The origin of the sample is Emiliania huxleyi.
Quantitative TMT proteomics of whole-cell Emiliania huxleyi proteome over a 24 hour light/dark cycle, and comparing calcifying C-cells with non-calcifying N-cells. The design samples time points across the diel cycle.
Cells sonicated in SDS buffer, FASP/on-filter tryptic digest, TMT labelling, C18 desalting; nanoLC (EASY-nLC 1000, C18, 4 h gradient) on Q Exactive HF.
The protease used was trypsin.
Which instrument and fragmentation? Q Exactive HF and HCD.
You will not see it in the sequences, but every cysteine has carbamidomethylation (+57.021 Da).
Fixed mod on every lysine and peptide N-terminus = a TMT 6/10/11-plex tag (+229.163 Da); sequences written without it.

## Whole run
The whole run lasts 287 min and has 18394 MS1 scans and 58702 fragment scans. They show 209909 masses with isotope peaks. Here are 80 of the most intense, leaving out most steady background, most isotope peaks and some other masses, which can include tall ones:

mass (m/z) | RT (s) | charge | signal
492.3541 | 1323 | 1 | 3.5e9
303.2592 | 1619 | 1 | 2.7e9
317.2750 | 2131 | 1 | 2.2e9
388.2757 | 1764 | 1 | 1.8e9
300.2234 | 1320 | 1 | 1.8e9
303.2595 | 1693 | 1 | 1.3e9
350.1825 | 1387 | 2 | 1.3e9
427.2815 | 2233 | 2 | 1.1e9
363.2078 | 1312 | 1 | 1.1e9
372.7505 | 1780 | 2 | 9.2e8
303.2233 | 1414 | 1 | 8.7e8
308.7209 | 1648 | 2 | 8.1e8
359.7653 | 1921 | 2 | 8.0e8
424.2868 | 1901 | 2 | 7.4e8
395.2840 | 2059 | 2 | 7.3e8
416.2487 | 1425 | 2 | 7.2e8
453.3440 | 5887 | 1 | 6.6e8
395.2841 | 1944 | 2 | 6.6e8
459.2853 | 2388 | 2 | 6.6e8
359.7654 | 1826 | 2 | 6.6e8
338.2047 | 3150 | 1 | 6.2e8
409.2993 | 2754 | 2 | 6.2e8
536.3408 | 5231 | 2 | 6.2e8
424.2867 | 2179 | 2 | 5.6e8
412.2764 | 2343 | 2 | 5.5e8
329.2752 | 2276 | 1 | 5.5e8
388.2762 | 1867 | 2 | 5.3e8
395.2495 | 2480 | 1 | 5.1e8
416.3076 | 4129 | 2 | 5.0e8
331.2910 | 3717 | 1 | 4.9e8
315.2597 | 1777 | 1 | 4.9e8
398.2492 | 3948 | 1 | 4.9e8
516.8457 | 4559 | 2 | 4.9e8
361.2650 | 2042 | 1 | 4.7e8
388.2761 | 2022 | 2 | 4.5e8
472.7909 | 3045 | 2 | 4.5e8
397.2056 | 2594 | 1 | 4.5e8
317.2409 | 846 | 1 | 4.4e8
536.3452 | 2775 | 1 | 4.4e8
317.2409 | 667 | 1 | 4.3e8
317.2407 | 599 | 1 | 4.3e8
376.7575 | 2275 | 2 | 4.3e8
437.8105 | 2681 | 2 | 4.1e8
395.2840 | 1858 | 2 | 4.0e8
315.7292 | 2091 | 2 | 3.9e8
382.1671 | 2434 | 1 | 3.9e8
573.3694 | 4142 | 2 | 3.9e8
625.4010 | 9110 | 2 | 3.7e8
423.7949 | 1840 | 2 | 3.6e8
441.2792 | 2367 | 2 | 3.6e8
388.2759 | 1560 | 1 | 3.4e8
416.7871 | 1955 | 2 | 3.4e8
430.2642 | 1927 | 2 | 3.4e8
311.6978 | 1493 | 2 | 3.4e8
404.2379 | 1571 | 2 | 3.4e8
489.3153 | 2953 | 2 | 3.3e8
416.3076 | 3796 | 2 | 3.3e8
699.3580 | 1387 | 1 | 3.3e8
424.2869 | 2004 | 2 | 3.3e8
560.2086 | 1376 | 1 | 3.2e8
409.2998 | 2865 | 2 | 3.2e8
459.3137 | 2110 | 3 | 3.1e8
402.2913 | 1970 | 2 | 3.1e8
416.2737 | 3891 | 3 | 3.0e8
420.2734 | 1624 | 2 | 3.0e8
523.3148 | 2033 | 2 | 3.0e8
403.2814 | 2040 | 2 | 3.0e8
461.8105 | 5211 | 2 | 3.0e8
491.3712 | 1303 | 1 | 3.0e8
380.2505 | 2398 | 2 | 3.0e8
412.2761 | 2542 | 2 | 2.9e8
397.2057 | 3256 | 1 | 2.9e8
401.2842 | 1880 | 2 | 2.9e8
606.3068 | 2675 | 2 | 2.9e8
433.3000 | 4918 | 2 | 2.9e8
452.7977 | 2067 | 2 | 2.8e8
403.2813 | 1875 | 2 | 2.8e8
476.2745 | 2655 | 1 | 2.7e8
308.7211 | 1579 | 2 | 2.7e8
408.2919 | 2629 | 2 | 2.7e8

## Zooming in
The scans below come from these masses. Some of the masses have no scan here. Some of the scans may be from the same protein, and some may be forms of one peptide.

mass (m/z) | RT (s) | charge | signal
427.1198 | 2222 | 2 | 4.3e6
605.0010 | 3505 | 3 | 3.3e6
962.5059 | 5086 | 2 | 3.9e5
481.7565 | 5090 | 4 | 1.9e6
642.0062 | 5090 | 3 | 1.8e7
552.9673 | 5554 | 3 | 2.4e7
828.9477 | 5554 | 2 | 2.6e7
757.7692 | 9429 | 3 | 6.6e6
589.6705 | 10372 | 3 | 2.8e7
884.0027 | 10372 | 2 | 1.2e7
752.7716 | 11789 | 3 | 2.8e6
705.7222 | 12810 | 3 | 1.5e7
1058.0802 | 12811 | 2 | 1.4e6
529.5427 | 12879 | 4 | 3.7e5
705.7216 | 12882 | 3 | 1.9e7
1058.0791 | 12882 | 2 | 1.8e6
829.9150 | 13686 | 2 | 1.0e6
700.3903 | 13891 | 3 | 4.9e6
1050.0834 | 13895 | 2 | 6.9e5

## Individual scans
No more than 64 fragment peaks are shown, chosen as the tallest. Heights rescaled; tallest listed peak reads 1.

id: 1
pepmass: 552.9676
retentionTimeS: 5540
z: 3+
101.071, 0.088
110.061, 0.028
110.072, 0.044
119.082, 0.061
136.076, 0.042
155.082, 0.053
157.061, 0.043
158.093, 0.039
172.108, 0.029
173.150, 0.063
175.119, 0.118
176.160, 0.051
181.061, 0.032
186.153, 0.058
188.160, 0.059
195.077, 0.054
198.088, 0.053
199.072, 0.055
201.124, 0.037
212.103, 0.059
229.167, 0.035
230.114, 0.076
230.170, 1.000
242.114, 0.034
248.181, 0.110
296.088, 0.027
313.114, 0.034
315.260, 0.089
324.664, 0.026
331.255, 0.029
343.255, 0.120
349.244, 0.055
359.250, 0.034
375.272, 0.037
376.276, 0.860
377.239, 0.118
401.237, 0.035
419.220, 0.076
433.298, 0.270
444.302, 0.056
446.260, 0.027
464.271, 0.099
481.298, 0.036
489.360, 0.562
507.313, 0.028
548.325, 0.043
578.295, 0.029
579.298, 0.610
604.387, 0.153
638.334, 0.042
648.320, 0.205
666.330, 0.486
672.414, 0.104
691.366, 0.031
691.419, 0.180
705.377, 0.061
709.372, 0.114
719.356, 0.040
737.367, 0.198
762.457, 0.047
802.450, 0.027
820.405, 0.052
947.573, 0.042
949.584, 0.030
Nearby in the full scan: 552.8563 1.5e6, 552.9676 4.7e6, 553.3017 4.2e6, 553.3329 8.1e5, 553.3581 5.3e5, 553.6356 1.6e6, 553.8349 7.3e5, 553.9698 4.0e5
Putative peptide: FSDSATQSDLK
Posterior probability: 0.99
Labelled peaks:
intact tag 230.170
y1 376.276
b3 579.298
y2 489.360
b4 666.330
b4-H2O 648.320
b5 737.367
y4 691.419
y3 604.387
b1 377.239
a5 709.372
b2 464.271
immonium Q 101.071
int TQ 230.114
int TQ-H2O 212.103
a1 349.244
b6-H2O 820.405
a4 638.334
b5-H2O 719.356
y5-H2O(2+) 401.237
y1-NH3 359.250
b2-H2O 446.260
y5-NH3 802.450

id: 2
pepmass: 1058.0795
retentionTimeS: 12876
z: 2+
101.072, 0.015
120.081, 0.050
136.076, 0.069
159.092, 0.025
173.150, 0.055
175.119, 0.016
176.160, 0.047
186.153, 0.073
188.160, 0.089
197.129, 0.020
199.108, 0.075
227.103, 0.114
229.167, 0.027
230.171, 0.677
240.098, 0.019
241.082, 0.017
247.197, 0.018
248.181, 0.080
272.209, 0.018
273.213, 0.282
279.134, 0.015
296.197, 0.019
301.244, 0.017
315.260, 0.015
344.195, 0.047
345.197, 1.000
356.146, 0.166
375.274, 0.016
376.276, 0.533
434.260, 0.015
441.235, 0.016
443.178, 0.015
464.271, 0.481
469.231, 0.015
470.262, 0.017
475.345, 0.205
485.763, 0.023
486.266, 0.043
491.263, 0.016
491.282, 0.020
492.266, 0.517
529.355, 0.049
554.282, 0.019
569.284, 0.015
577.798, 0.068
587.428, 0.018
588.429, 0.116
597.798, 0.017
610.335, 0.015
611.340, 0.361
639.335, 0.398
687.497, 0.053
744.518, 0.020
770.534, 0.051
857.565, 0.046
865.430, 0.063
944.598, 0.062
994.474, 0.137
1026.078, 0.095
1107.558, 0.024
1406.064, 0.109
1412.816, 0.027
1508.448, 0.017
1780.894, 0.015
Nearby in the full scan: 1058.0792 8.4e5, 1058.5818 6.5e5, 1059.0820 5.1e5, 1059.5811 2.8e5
Putative peptide: DFFPEEISSM[Oxidation]VLVK
Posterior probability: 0.99
Labelled peaks:
b1 345.197
intact tag 230.171
y1 376.276
b2 492.266
a2 464.271
b3 639.335
a3 611.340
y2 475.345
int PEE 356.146
b6 994.474
y3 588.429
int PE 227.103
parent-CH4SO(2+) 1026.078
int PE-CO 199.108
b5 865.430
y7-CH4SO 944.598
y4 687.497
y5-CH4SO 770.534
immonium F 120.081
y6-CH4SO 857.565
y11-CH4SO 1412.816
b7 1107.558
int PEEI 469.231

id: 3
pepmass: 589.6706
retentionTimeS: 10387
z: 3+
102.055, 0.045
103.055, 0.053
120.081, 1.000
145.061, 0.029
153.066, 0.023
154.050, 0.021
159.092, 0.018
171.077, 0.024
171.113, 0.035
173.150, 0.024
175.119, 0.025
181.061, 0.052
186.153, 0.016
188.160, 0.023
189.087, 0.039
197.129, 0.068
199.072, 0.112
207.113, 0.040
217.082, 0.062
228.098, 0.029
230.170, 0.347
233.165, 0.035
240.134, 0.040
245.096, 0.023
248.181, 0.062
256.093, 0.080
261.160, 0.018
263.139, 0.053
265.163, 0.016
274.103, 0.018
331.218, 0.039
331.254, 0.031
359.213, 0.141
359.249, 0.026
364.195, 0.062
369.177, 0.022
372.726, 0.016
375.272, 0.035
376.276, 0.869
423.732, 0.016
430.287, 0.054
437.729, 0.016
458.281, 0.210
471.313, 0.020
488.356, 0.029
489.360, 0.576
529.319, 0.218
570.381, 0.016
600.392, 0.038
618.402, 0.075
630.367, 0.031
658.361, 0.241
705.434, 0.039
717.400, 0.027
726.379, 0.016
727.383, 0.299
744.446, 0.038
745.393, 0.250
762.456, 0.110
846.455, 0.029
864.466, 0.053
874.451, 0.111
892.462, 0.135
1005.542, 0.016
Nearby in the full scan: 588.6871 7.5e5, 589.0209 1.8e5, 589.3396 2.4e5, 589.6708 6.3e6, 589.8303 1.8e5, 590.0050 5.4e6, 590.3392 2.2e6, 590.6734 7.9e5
Putative peptide: EVAESFLGSEIK
Posterior probability: 0.99
Labelled peaks:
immonium F 120.081
y1 376.276
y2 489.360
intact tag 230.170
b5-H2O 727.383
b5 745.393
b4 658.361
b3 529.319
b2 458.281
b1 359.213
b6 892.462
int ES-H2O 199.072
b6-H2O 874.451
y5 762.456
int GSE-H2O 256.093
y3 618.402
int ES 217.082
a2 430.287
a6 864.466
immonium E 102.055
y4 705.434
int ES-CO 189.087
a1 331.218
y3-H2O 600.392
y5-H2O 744.446
int VA 171.113
int FL-CO 233.165
a4 630.367
int GS 145.061
a5 717.400
y1-NH3 359.249
int GSE 274.103
int FL 261.160
y5-H2O(2+) 372.726
b7 1005.542

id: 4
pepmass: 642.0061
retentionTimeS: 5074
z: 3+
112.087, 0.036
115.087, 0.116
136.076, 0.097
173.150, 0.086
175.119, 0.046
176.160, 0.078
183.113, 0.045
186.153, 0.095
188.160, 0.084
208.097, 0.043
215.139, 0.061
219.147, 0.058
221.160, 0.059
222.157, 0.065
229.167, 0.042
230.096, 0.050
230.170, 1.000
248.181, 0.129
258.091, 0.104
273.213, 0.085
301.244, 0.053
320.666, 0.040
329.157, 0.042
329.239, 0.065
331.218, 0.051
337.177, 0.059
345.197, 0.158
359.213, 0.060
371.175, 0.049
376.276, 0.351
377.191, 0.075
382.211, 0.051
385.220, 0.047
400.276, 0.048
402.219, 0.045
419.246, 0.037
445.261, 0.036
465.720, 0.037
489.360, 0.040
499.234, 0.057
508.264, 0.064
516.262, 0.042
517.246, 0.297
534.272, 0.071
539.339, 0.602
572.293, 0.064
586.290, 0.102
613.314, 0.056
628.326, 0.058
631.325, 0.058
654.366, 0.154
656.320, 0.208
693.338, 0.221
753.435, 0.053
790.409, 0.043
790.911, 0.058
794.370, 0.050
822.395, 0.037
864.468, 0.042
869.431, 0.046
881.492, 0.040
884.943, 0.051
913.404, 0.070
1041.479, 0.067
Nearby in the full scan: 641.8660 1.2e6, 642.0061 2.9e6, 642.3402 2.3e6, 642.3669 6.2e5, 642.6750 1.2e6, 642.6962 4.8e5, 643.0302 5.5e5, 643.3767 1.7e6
Putative peptide: DGDRPCIQVDYK
Posterior probability: 0.99
Labelled peaks:
intact tag 230.170
y2 539.339
y1 376.276
b3 517.246
b10(2+) 693.338
b4-NH3 656.320
b1 345.197
y3 654.366
int PC 258.091
b8(2+) 586.290
immonium Y 136.076
b5-NH3(2+) 377.191
b6-NH3 913.404
y10(3+) 508.264
b4(2+) 337.177
y11(2+) 13C 790.911
b3-H2O 499.234
y4 753.435
int PC-CO 230.096
int PCI 371.175
b2 402.219
y11(2+) 790.409
int GDR 329.157
y5-NH3 864.468
y5 881.492
b6(2+) 465.720
immonium R-NH3 112.087

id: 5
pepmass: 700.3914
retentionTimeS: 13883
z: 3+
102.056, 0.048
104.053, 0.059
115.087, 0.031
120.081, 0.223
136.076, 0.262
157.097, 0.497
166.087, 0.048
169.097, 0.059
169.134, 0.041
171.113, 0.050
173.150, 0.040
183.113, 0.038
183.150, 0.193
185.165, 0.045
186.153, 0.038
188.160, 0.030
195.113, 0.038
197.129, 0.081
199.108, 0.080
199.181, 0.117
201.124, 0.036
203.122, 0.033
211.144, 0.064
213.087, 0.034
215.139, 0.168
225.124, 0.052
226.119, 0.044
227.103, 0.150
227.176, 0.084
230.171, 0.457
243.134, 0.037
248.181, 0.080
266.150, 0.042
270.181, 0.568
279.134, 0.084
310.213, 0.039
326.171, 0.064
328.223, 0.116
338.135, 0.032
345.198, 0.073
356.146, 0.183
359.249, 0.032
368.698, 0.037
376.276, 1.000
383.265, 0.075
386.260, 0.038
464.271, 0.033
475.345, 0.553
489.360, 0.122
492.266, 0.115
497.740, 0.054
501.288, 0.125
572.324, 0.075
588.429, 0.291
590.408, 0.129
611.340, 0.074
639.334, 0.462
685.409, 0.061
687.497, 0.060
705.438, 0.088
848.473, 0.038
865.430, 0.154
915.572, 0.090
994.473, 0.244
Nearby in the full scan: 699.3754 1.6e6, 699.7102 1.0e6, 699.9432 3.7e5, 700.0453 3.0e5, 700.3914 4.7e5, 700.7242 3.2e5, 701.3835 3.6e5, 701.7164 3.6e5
Relative to scan 2, the neutral mass is about 15.99 Da lighter. The peaks in common include that scan's b2, b3, b5, b6, y1, y2, y3 and y4.
Putative peptide: DFFPEEISSMVLVK
Posterior probability: 0.99
Labelled peaks:
y1 376.276
y2 475.345
b3 639.334
intact tag 230.171
y3 588.429
b6 994.473
immonium F 120.081
int PEE 356.146
int EI-CO 215.139
b5 865.430
int PE 227.103
b2 492.266
int PE-CO 199.108
a3 611.340
b1 345.198
y4 687.497
immonium M 104.053
int EI-H2O 225.124
immonium E 102.056
int IS-H2O 183.113
int EI 243.134
int IS 201.124
a2 464.271
int PEE-H2O 338.135
y1-NH3 359.249

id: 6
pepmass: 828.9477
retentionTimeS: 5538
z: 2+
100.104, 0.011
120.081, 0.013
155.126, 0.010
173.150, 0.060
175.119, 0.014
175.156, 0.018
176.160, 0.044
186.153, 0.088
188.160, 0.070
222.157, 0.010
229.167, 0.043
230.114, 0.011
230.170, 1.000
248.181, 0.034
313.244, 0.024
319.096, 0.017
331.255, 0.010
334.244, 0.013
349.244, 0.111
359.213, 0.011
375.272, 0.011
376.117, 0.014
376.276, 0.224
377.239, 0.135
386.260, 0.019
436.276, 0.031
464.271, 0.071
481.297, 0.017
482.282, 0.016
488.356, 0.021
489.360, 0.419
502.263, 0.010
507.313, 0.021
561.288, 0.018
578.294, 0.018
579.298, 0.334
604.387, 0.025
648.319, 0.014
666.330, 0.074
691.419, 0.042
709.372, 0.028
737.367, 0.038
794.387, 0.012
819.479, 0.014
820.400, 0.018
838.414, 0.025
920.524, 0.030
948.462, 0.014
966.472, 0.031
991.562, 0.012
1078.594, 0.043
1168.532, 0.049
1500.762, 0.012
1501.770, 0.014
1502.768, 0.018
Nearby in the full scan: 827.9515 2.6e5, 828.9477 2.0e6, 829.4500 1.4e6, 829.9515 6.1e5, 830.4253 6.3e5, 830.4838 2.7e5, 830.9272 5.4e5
Same neutral mass as scan 1, at another charge and at about the same time. Shared peaks include that scan's b2, b3, b4, b5, y1, y2, y3 and y4.
Putative peptide: FSDSATQSDLK
Posterior probability: 0.99
Labelled peaks:
intact tag 230.170
y2 489.360
b3 579.298
y1 376.276
b1 377.239
a1 349.244
b4 666.330
b2 464.271
b9 1168.532
y8 1078.594
y4 691.419
b5 737.367
b7 966.472
a2 436.276
y6 920.524
a5 709.372
y3 604.387
b6 838.414
b3-H2O 561.288
b6-H2O 820.400
b4-H2O 648.319
y5 819.479
b7-H2O 948.462
immonium F 120.081
y7 991.562
int TQ 230.114

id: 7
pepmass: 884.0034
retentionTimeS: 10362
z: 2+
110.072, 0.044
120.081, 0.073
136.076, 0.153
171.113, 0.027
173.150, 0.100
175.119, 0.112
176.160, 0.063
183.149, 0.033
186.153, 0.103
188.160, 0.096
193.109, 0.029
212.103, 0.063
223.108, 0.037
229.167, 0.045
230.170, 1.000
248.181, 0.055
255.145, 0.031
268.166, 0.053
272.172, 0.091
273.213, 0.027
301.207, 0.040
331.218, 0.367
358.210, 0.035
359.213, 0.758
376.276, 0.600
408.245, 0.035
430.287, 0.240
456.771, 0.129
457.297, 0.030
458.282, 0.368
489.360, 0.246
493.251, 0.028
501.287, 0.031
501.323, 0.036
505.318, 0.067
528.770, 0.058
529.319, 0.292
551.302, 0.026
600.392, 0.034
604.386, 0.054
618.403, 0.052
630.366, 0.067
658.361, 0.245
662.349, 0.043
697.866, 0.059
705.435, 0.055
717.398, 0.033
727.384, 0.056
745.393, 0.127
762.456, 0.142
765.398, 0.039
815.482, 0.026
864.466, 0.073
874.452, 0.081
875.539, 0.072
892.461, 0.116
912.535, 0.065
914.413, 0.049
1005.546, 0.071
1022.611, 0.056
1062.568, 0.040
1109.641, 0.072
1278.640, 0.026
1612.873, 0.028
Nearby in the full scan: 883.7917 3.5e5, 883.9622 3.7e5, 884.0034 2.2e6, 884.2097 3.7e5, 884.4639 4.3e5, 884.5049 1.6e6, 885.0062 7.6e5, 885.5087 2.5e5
Same neutral mass as scan 3, at another charge and at about the same time. Shared peaks include scan 3's b5, b6, b7, y1, y2, y3, y4 and y5.
Putative peptide: EVAESFLGSEIK
Posterior probability: 0.99
Labelled peaks:
intact tag 230.170
b1 359.213
y1 376.276
b2 458.282
a1 331.218
b3 529.319
y2 489.360
b4 658.361
a2 430.287
y5 762.456
b5 745.393
b6 892.461
b6-H2O 874.452
a6 864.466
immonium F 120.081
y6 875.539
y8 1109.641
b7 1005.546
a4 630.366
y7 1022.611
b5-H2O 727.384
y4 705.435
y3 618.403
b8 1062.568
a3 501.323
y3-H2O 600.392
a5 717.398
int VA 171.113
b10 1278.640

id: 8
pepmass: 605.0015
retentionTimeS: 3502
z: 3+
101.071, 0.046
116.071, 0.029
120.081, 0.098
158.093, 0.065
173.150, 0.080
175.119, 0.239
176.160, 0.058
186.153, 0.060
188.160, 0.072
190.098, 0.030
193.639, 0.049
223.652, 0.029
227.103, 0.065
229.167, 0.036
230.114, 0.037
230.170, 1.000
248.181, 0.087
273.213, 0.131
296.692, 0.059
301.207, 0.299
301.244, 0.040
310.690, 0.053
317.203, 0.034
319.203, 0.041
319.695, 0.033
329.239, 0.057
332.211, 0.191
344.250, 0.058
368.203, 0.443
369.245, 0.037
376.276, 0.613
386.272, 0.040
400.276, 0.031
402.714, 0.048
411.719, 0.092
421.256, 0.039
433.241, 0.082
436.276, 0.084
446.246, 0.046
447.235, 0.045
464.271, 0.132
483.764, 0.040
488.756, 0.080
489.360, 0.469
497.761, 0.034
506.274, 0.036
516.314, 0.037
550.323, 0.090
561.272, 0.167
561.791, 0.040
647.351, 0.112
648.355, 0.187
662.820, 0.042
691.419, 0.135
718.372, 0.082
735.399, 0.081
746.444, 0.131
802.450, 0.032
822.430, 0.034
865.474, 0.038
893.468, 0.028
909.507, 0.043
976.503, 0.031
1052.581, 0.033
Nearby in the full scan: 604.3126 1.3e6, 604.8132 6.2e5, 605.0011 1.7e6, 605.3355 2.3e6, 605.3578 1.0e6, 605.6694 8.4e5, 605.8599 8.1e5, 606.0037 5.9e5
Relative to scan 1, the neutral mass is about 156.10 Da heavier. Recurring here: that scan's y1, y2 and y4. Moved by the same mass: that scan's b3 to 735.399 (b4 here), b4 to 822.430 (b5 here), b5 to 893.468 (b6 here).
Putative peptide: RFSDSATQSDLK
Posterior probability: 0.99
Labelled peaks:
intact tag 230.170
y1 376.276
y2 489.360
b4(2+) 368.203
y4 691.419
immonium F 120.081
b5(2+) 411.719
b4-NH3 718.372
b4 735.399
b7-H2O(2+) 488.756
b3(2+) 310.690
b1(2+) 193.639
b5-H2O(2+) 402.714
immonium Q 101.071
b6(2+) 447.235
b10(2+) 662.820
b8(2+) 561.791
b1 386.272
a6 865.474
b2-NH3 516.314
b7(2+) 497.761
b5 822.430
y5-NH3 802.450
b7-H2O 976.503
b6 893.468

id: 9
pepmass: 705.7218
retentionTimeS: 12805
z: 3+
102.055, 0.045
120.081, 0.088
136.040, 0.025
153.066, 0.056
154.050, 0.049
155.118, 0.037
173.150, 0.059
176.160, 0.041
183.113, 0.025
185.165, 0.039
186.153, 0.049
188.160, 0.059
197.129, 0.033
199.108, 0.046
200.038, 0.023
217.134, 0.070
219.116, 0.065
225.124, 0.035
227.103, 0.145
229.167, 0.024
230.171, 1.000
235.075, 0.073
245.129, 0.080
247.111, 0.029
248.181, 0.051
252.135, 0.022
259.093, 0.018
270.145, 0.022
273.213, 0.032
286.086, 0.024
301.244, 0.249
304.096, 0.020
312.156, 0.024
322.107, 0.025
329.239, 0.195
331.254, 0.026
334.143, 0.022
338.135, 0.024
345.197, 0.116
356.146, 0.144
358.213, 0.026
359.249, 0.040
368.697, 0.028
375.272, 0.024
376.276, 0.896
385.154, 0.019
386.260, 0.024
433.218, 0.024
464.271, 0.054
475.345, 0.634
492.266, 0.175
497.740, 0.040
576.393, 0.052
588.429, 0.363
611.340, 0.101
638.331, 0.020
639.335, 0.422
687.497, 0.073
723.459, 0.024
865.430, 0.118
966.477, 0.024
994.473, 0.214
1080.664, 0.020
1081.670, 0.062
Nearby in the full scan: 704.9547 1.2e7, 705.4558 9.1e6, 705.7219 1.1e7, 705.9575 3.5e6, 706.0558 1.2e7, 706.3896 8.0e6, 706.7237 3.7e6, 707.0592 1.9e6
The same neutral mass as scan 2, at another charge. Recurring here: scan 2's b2, b3, b5, b6, y1, y2, y3 and y4.
Putative peptide: DFFPEEISSM[Oxidation]VLVK
Posterior probability: 0.99
Labelled peaks:
intact tag 230.171
y1 376.276
y2 475.345
b3 639.335
y3 588.429
b6 994.473
b2 492.266
int PE 227.103
int PEE 356.146
b5 865.430
b1 345.197
a3 611.340
immonium F 120.081
int FP 245.129
int SM[Oxidation] 235.075
y4 687.497
int FP-CO 217.134
int M[Oxidation]V-CO 219.116
a2 464.271
int PE-CO 199.108
immonium E 102.055
y1-NH3 359.249
int M[Oxidation]V 247.111
int SSM[Oxidation] 322.107
a6 966.477
int PEE-H2O 338.135
int SM[Oxidation]V 334.143
int SSM[Oxidation]-H2O 304.096
int EE 259.093

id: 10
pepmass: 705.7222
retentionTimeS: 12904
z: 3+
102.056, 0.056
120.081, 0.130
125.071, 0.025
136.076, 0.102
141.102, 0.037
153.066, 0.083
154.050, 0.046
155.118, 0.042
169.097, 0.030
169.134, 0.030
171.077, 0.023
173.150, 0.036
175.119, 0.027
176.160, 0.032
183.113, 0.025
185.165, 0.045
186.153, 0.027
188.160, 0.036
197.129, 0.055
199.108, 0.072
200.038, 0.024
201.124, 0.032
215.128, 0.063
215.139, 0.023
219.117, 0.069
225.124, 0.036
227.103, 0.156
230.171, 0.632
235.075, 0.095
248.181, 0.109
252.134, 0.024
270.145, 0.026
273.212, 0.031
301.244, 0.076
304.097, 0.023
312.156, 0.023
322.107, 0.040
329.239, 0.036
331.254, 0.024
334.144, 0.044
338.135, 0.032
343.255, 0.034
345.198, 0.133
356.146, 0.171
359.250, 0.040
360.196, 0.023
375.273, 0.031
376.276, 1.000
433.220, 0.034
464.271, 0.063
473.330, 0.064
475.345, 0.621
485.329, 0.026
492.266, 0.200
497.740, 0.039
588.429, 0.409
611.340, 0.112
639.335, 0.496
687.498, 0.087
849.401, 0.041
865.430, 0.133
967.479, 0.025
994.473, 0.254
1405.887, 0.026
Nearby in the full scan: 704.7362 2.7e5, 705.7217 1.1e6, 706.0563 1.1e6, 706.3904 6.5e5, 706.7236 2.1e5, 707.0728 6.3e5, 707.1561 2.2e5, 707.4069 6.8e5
Same neutral mass as scan 2, in a different charge state and at about the same time. The peaks in common include that scan's b2, b3, b5, b6, y1, y2, y3 and y4.
Putative peptide: DFFPEEISSM[Oxidation]VLVK
Posterior probability: 0.99
Labelled peaks:
y1 376.276
intact tag 230.171
y2 475.345
b3 639.335
y3 588.429
b6 994.473
b2 492.266
int PEE 356.146
int PE 227.103
b5 865.430
b1 345.198
immonium F 120.081
a3 611.340
int SM[Oxidation] 235.075
y4 687.498
int PE-CO 199.108
a2 464.271
immonium E 102.056
int SM[Oxidation]V 334.144
int SSM[Oxidation] 322.107
y1-NH3 359.250
int IS 201.124
int PEE-H2O 338.135
int IS-H2O 183.113
int SSM[Oxidation]-H2O 304.097
int M[Oxidation]VL 360.196

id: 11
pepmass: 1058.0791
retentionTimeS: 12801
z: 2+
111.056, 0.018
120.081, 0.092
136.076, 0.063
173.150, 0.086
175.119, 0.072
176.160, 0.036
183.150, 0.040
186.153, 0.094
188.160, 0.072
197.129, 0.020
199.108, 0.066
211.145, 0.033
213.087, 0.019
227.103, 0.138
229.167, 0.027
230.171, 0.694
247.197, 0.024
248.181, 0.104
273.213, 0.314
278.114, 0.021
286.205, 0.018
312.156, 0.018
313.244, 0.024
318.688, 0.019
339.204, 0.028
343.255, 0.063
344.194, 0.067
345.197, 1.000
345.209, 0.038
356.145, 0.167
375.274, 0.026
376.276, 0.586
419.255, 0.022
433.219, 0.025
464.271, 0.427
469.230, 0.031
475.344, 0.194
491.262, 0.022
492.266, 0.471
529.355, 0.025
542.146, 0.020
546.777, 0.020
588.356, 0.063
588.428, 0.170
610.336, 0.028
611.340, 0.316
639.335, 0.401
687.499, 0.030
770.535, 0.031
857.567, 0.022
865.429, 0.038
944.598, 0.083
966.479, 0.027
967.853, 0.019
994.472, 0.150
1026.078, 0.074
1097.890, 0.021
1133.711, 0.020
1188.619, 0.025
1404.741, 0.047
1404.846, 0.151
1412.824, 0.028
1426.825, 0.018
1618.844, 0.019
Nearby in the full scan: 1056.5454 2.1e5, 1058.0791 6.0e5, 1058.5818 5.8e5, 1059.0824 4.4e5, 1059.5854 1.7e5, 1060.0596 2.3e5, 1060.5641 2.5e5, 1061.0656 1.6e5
The same neutral mass as scan 9, in a different charge state and at about the same time. The peaks in common include that scan's b2, b3, b5, b6, y1, y2, y3 and y4.
Putative peptide: DFFPEEISSM[Oxidation]VLVK
Posterior probability: 0.99
Labelled peaks:
b1 345.197
intact tag 230.171
y1 376.276
b2 492.266
a2 464.271
b3 639.335
a3 611.340
y2 475.344
y3 588.428
int PEE 356.145
b6 994.472
int PE 227.103
immonium F 120.081
y7-CH4SO 944.598
parent-CH4SO(2+) 1026.078
int PE-CO 199.108
b5 865.429
y5-CH4SO 770.535
int PEEI 469.230
y4 687.499
y11-CH4SO 1412.824
a6 966.479
y6-CH4SO 857.567

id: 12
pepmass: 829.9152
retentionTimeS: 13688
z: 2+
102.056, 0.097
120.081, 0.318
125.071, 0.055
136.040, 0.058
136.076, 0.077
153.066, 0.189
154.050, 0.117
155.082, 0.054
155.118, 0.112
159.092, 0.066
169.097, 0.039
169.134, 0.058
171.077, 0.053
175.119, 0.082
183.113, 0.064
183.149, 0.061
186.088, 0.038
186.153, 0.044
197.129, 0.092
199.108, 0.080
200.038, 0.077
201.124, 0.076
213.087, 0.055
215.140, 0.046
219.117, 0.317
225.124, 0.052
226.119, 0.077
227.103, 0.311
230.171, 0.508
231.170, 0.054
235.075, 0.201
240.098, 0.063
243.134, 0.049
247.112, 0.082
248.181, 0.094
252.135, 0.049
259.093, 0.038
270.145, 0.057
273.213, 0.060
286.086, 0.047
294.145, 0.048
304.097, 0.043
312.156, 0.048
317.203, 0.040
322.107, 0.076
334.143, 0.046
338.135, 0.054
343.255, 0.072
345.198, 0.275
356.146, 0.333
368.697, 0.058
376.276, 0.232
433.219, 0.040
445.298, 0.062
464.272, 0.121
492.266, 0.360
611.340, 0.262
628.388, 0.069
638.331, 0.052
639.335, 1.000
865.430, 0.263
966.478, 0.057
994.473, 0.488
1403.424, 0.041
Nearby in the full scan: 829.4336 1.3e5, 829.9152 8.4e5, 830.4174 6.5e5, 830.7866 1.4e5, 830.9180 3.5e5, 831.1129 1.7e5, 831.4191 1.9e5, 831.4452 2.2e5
Relative to scan 9, the neutral mass is about 456.33 Da lighter. Shared peaks include scan 9's b1, b2, b3, b5 and b6. Shifted by that mass: scan 9's y4 to 231.170 (y2 here).
Putative peptide: DFFPEEISSM[Oxidation]VL
Posterior probability: 0.99
Labelled peaks:
b3 639.335
intact tag 230.171
b6 994.473
b2 492.266
int PEE 356.146
immonium F 120.081
b1 345.198
b5 865.430
a3 611.340
a2 464.272
immonium E 102.056
int SSM[Oxidation] 322.107
a6 966.478
int PEE-H2O 338.135
y2 231.170
int SM[Oxidation]V 334.143
int SSM[Oxidation]-H2O 304.097
a1 317.203

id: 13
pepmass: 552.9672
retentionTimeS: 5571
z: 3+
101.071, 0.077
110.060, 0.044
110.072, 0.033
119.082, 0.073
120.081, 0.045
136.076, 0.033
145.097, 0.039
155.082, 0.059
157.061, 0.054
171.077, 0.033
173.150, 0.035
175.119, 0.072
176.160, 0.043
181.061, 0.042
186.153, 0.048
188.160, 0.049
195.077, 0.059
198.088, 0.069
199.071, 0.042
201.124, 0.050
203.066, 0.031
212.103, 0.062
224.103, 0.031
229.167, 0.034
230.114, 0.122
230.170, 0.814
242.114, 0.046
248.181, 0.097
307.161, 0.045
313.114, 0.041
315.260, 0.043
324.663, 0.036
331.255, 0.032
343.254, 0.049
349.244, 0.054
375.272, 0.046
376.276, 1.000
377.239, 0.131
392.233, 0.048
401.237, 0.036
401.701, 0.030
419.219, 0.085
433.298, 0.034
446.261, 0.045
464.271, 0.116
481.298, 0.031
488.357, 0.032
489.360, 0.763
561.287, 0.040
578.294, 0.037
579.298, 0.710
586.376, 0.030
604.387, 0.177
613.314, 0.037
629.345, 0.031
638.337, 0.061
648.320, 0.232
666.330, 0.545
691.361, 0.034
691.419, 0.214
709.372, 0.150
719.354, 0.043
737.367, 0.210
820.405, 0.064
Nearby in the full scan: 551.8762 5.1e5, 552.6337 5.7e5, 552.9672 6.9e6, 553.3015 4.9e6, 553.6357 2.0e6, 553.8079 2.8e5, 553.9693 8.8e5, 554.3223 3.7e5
Same neutral mass as scan 6, at another charge. The peaks in common include that scan's b2, b3, b4, b5, y1, y2, y3 and y4.
Putative peptide: FSDSATQSDLK
Posterior probability: 0.99
Labelled peaks:
y1 376.276
intact tag 230.170
y2 489.360
b3 579.298
b4 666.330
b4-H2O 648.320
y4 691.419
b5 737.367
y3 604.387
a5 709.372
b1 377.239
int TQ 230.114
b2 464.271
immonium Q 101.071
b6-H2O 820.405
int TQ-H2O 212.103
a4 638.337
a1 349.244
immonium F 120.081
b2-H2O 446.261
b5-H2O 719.354
b3-H2O 561.287
y5-H2O(2+) 401.237
int SD 203.066
y3-H2O 586.376

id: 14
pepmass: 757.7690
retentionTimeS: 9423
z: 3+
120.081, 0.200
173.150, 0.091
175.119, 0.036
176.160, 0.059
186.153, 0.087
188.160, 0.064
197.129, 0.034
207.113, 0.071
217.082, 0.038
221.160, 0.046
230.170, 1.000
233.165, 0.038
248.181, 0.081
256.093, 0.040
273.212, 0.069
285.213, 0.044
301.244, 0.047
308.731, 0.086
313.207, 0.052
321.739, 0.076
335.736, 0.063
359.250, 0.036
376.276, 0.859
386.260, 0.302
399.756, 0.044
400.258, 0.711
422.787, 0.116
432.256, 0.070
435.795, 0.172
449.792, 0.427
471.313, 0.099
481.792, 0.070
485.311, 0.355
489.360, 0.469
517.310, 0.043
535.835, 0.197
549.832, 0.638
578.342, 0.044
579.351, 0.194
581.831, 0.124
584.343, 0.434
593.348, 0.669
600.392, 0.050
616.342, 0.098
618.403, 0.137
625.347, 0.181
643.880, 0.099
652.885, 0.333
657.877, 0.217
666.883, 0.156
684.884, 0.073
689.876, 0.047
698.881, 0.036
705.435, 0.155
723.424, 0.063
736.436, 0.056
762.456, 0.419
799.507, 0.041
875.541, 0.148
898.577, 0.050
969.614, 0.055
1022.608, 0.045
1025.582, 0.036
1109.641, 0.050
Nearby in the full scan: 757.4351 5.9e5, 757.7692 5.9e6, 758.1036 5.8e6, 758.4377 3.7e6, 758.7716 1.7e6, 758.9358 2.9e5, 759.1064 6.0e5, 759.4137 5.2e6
Against scan 7, the neutral mass is about 504.29 Da heavier. Recurring here: that scan's y1, y2, y3, y4, y5, y6, y7 and y8.
Putative peptide: M[Oxidation]KEVAESFLGSEIK
Posterior probability: 0.99
Labelled peaks:
intact tag 230.170
y1 376.276
y2 489.360
y5 762.456
immonium F 120.081
b7(2+) 625.347
y4 705.435
y6 875.541
y3 618.403
b6(2+) 581.831
b7-H2O(2+) 616.342
b4(2+) 481.792
b3(2+) 432.256
parent-CH4SO(3+) 736.436
b5-CH4SO 969.614
y3-H2O 600.392
b4-CH4SO 898.577
y8 1109.641
b8-H2O(2+) 689.876
y7 1022.608
b5(2+) 517.310
b3-CH4SO 799.507
y1-NH3 359.250
b8(2+) 698.881

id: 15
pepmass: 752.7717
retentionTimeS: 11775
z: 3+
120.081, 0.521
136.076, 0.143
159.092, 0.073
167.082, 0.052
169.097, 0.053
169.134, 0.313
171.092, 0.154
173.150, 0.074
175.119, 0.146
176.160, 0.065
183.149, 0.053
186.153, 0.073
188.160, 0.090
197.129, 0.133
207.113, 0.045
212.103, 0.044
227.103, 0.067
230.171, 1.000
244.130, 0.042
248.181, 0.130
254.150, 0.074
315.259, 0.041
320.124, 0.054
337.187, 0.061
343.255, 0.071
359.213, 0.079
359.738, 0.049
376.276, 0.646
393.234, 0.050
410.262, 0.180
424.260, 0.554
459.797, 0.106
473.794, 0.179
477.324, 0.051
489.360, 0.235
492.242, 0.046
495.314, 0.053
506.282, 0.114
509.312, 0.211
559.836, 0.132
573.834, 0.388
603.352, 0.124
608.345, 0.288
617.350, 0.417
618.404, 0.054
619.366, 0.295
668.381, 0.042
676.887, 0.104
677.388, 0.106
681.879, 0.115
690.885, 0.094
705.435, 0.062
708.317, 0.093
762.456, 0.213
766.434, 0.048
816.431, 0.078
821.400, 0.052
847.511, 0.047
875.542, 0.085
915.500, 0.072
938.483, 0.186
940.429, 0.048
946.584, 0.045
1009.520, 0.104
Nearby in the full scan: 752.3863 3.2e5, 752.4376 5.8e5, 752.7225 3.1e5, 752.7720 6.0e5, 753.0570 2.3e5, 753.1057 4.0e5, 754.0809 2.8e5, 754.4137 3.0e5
Putative peptide: MKEVAESFLGSEIK picked at isotope +1
Posterior probability: 0.99
Labelled peaks:
intact tag 230.171
y1 376.276
b3(2+) 424.260
immonium F 120.081
b7(2+) 617.350
b6(2+) 573.834
b7-H2O(2+) 608.345
y2 489.360
y5 762.456
b5(2+) 509.312
b4(2+) 473.794
b8-H2O(2+) 681.879
b8(2+) 690.885
y6 875.542
y4 705.435
y3 618.404
b2(2+) 359.738
b3 847.511
b4 946.584

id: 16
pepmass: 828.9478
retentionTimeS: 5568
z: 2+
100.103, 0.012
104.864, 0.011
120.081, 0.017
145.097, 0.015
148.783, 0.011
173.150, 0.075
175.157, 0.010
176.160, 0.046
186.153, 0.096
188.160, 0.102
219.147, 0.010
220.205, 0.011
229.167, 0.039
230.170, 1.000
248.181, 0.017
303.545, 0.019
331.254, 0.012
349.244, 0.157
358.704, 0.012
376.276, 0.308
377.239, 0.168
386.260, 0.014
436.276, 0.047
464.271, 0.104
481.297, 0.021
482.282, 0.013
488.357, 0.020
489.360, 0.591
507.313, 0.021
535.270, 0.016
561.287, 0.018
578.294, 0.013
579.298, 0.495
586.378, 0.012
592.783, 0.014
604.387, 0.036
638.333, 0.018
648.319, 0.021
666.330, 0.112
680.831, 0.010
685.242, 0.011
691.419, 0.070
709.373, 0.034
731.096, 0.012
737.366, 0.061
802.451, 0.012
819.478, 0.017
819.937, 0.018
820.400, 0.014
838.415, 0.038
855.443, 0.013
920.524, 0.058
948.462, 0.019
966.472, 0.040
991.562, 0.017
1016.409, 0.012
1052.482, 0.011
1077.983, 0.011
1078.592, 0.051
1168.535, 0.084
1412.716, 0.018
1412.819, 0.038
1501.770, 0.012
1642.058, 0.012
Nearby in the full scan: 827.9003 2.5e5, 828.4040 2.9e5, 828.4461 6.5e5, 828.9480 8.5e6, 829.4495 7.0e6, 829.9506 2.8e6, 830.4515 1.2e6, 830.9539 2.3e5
The same neutral mass as scan 1, in a different charge state and at about the same time. The peaks in common include scan 1's b2, b3, b4, b5, y1, y2, y3 and y4.
Putative peptide: FSDSATQSDLK
Posterior probability: 0.99
Labelled peaks:
intact tag 230.170
y2 489.360
b3 579.298
y1 376.276
b1 377.239
a1 349.244
b4 666.330
b2 464.271
b9 1168.535
y4 691.419
b5 737.366
y6 920.524
y8 1078.592
a2 436.276
b7 966.472
b6 838.415
y3 604.387
a5 709.373
b4-H2O 648.319
b7-H2O 948.462
parent-H2O(2+) 819.937
b3-H2O 561.287
a4 638.333
y7 991.562
immonium F 120.081
y5 819.478
b6-H2O 820.400
y3-H2O 586.378
y5-NH3 802.451

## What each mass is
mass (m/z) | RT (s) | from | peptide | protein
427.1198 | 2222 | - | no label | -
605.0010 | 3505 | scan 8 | RFSDSATQSDLK | Heat shock protein 70 (R1DD63)
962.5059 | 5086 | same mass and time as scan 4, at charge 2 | DGDRPCIQVDYK | Heat shock protein 70 (R1DD63)
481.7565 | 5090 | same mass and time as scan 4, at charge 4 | DGDRPCIQVDYK | Heat shock protein 70 (R1DD63)
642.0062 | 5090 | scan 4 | DGDRPCIQVDYK | Heat shock protein 70 (R1DD63)
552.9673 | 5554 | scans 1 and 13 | FSDSATQSDLK | Heat shock protein 70 (R1DD63)
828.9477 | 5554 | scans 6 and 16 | FSDSATQSDLK | Heat shock protein 70 (R1DD63)
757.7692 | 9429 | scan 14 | M[Oxidation]KEVAESFLGSEIK | Heat shock protein 70 (R1DD63)
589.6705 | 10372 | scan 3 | EVAESFLGSEIK | Heat shock protein 70 (R1DD63)
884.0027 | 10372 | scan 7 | EVAESFLGSEIK | Heat shock protein 70 (R1DD63)
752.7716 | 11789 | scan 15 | MKEVAESFLGSEIK picked at isotope +1 | Heat shock protein 70 (R1DD63)
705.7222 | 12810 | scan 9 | DFFPEEISSM[Oxidation]VLVK | Heat shock protein 70 (R1DD63)
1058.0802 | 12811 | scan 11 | DFFPEEISSM[Oxidation]VLVK | Heat shock protein 70 (R1DD63)
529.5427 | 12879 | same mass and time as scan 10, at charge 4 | DFFPEEISSM[Oxidation]VLVK | Heat shock protein 70 (R1DD63)
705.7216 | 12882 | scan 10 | DFFPEEISSM[Oxidation]VLVK | Heat shock protein 70 (R1DD63)
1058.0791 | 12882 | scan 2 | DFFPEEISSM[Oxidation]VLVK | Heat shock protein 70 (R1DD63)
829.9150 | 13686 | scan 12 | DFFPEEISSM[Oxidation]VL | Heat shock protein 70 (R1DD63)
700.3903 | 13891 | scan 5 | DFFPEEISSMVLVK | Heat shock protein 70 (R1DD63)
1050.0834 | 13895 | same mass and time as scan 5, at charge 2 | DFFPEEISSMVLVK | Heat shock protein 70 (R1DD63)

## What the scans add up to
- Scans 1, 2, 3, 4, 5, 6, 7, 8, 9, 10, 11, 12, 13, 14, 15 and 16: 7 peptides of Heat shock protein 70 (EMIHUDRAFT_441734, R1DD63). These scans cover residues 82-93, 103-114 and 119-146 of its 653 residues.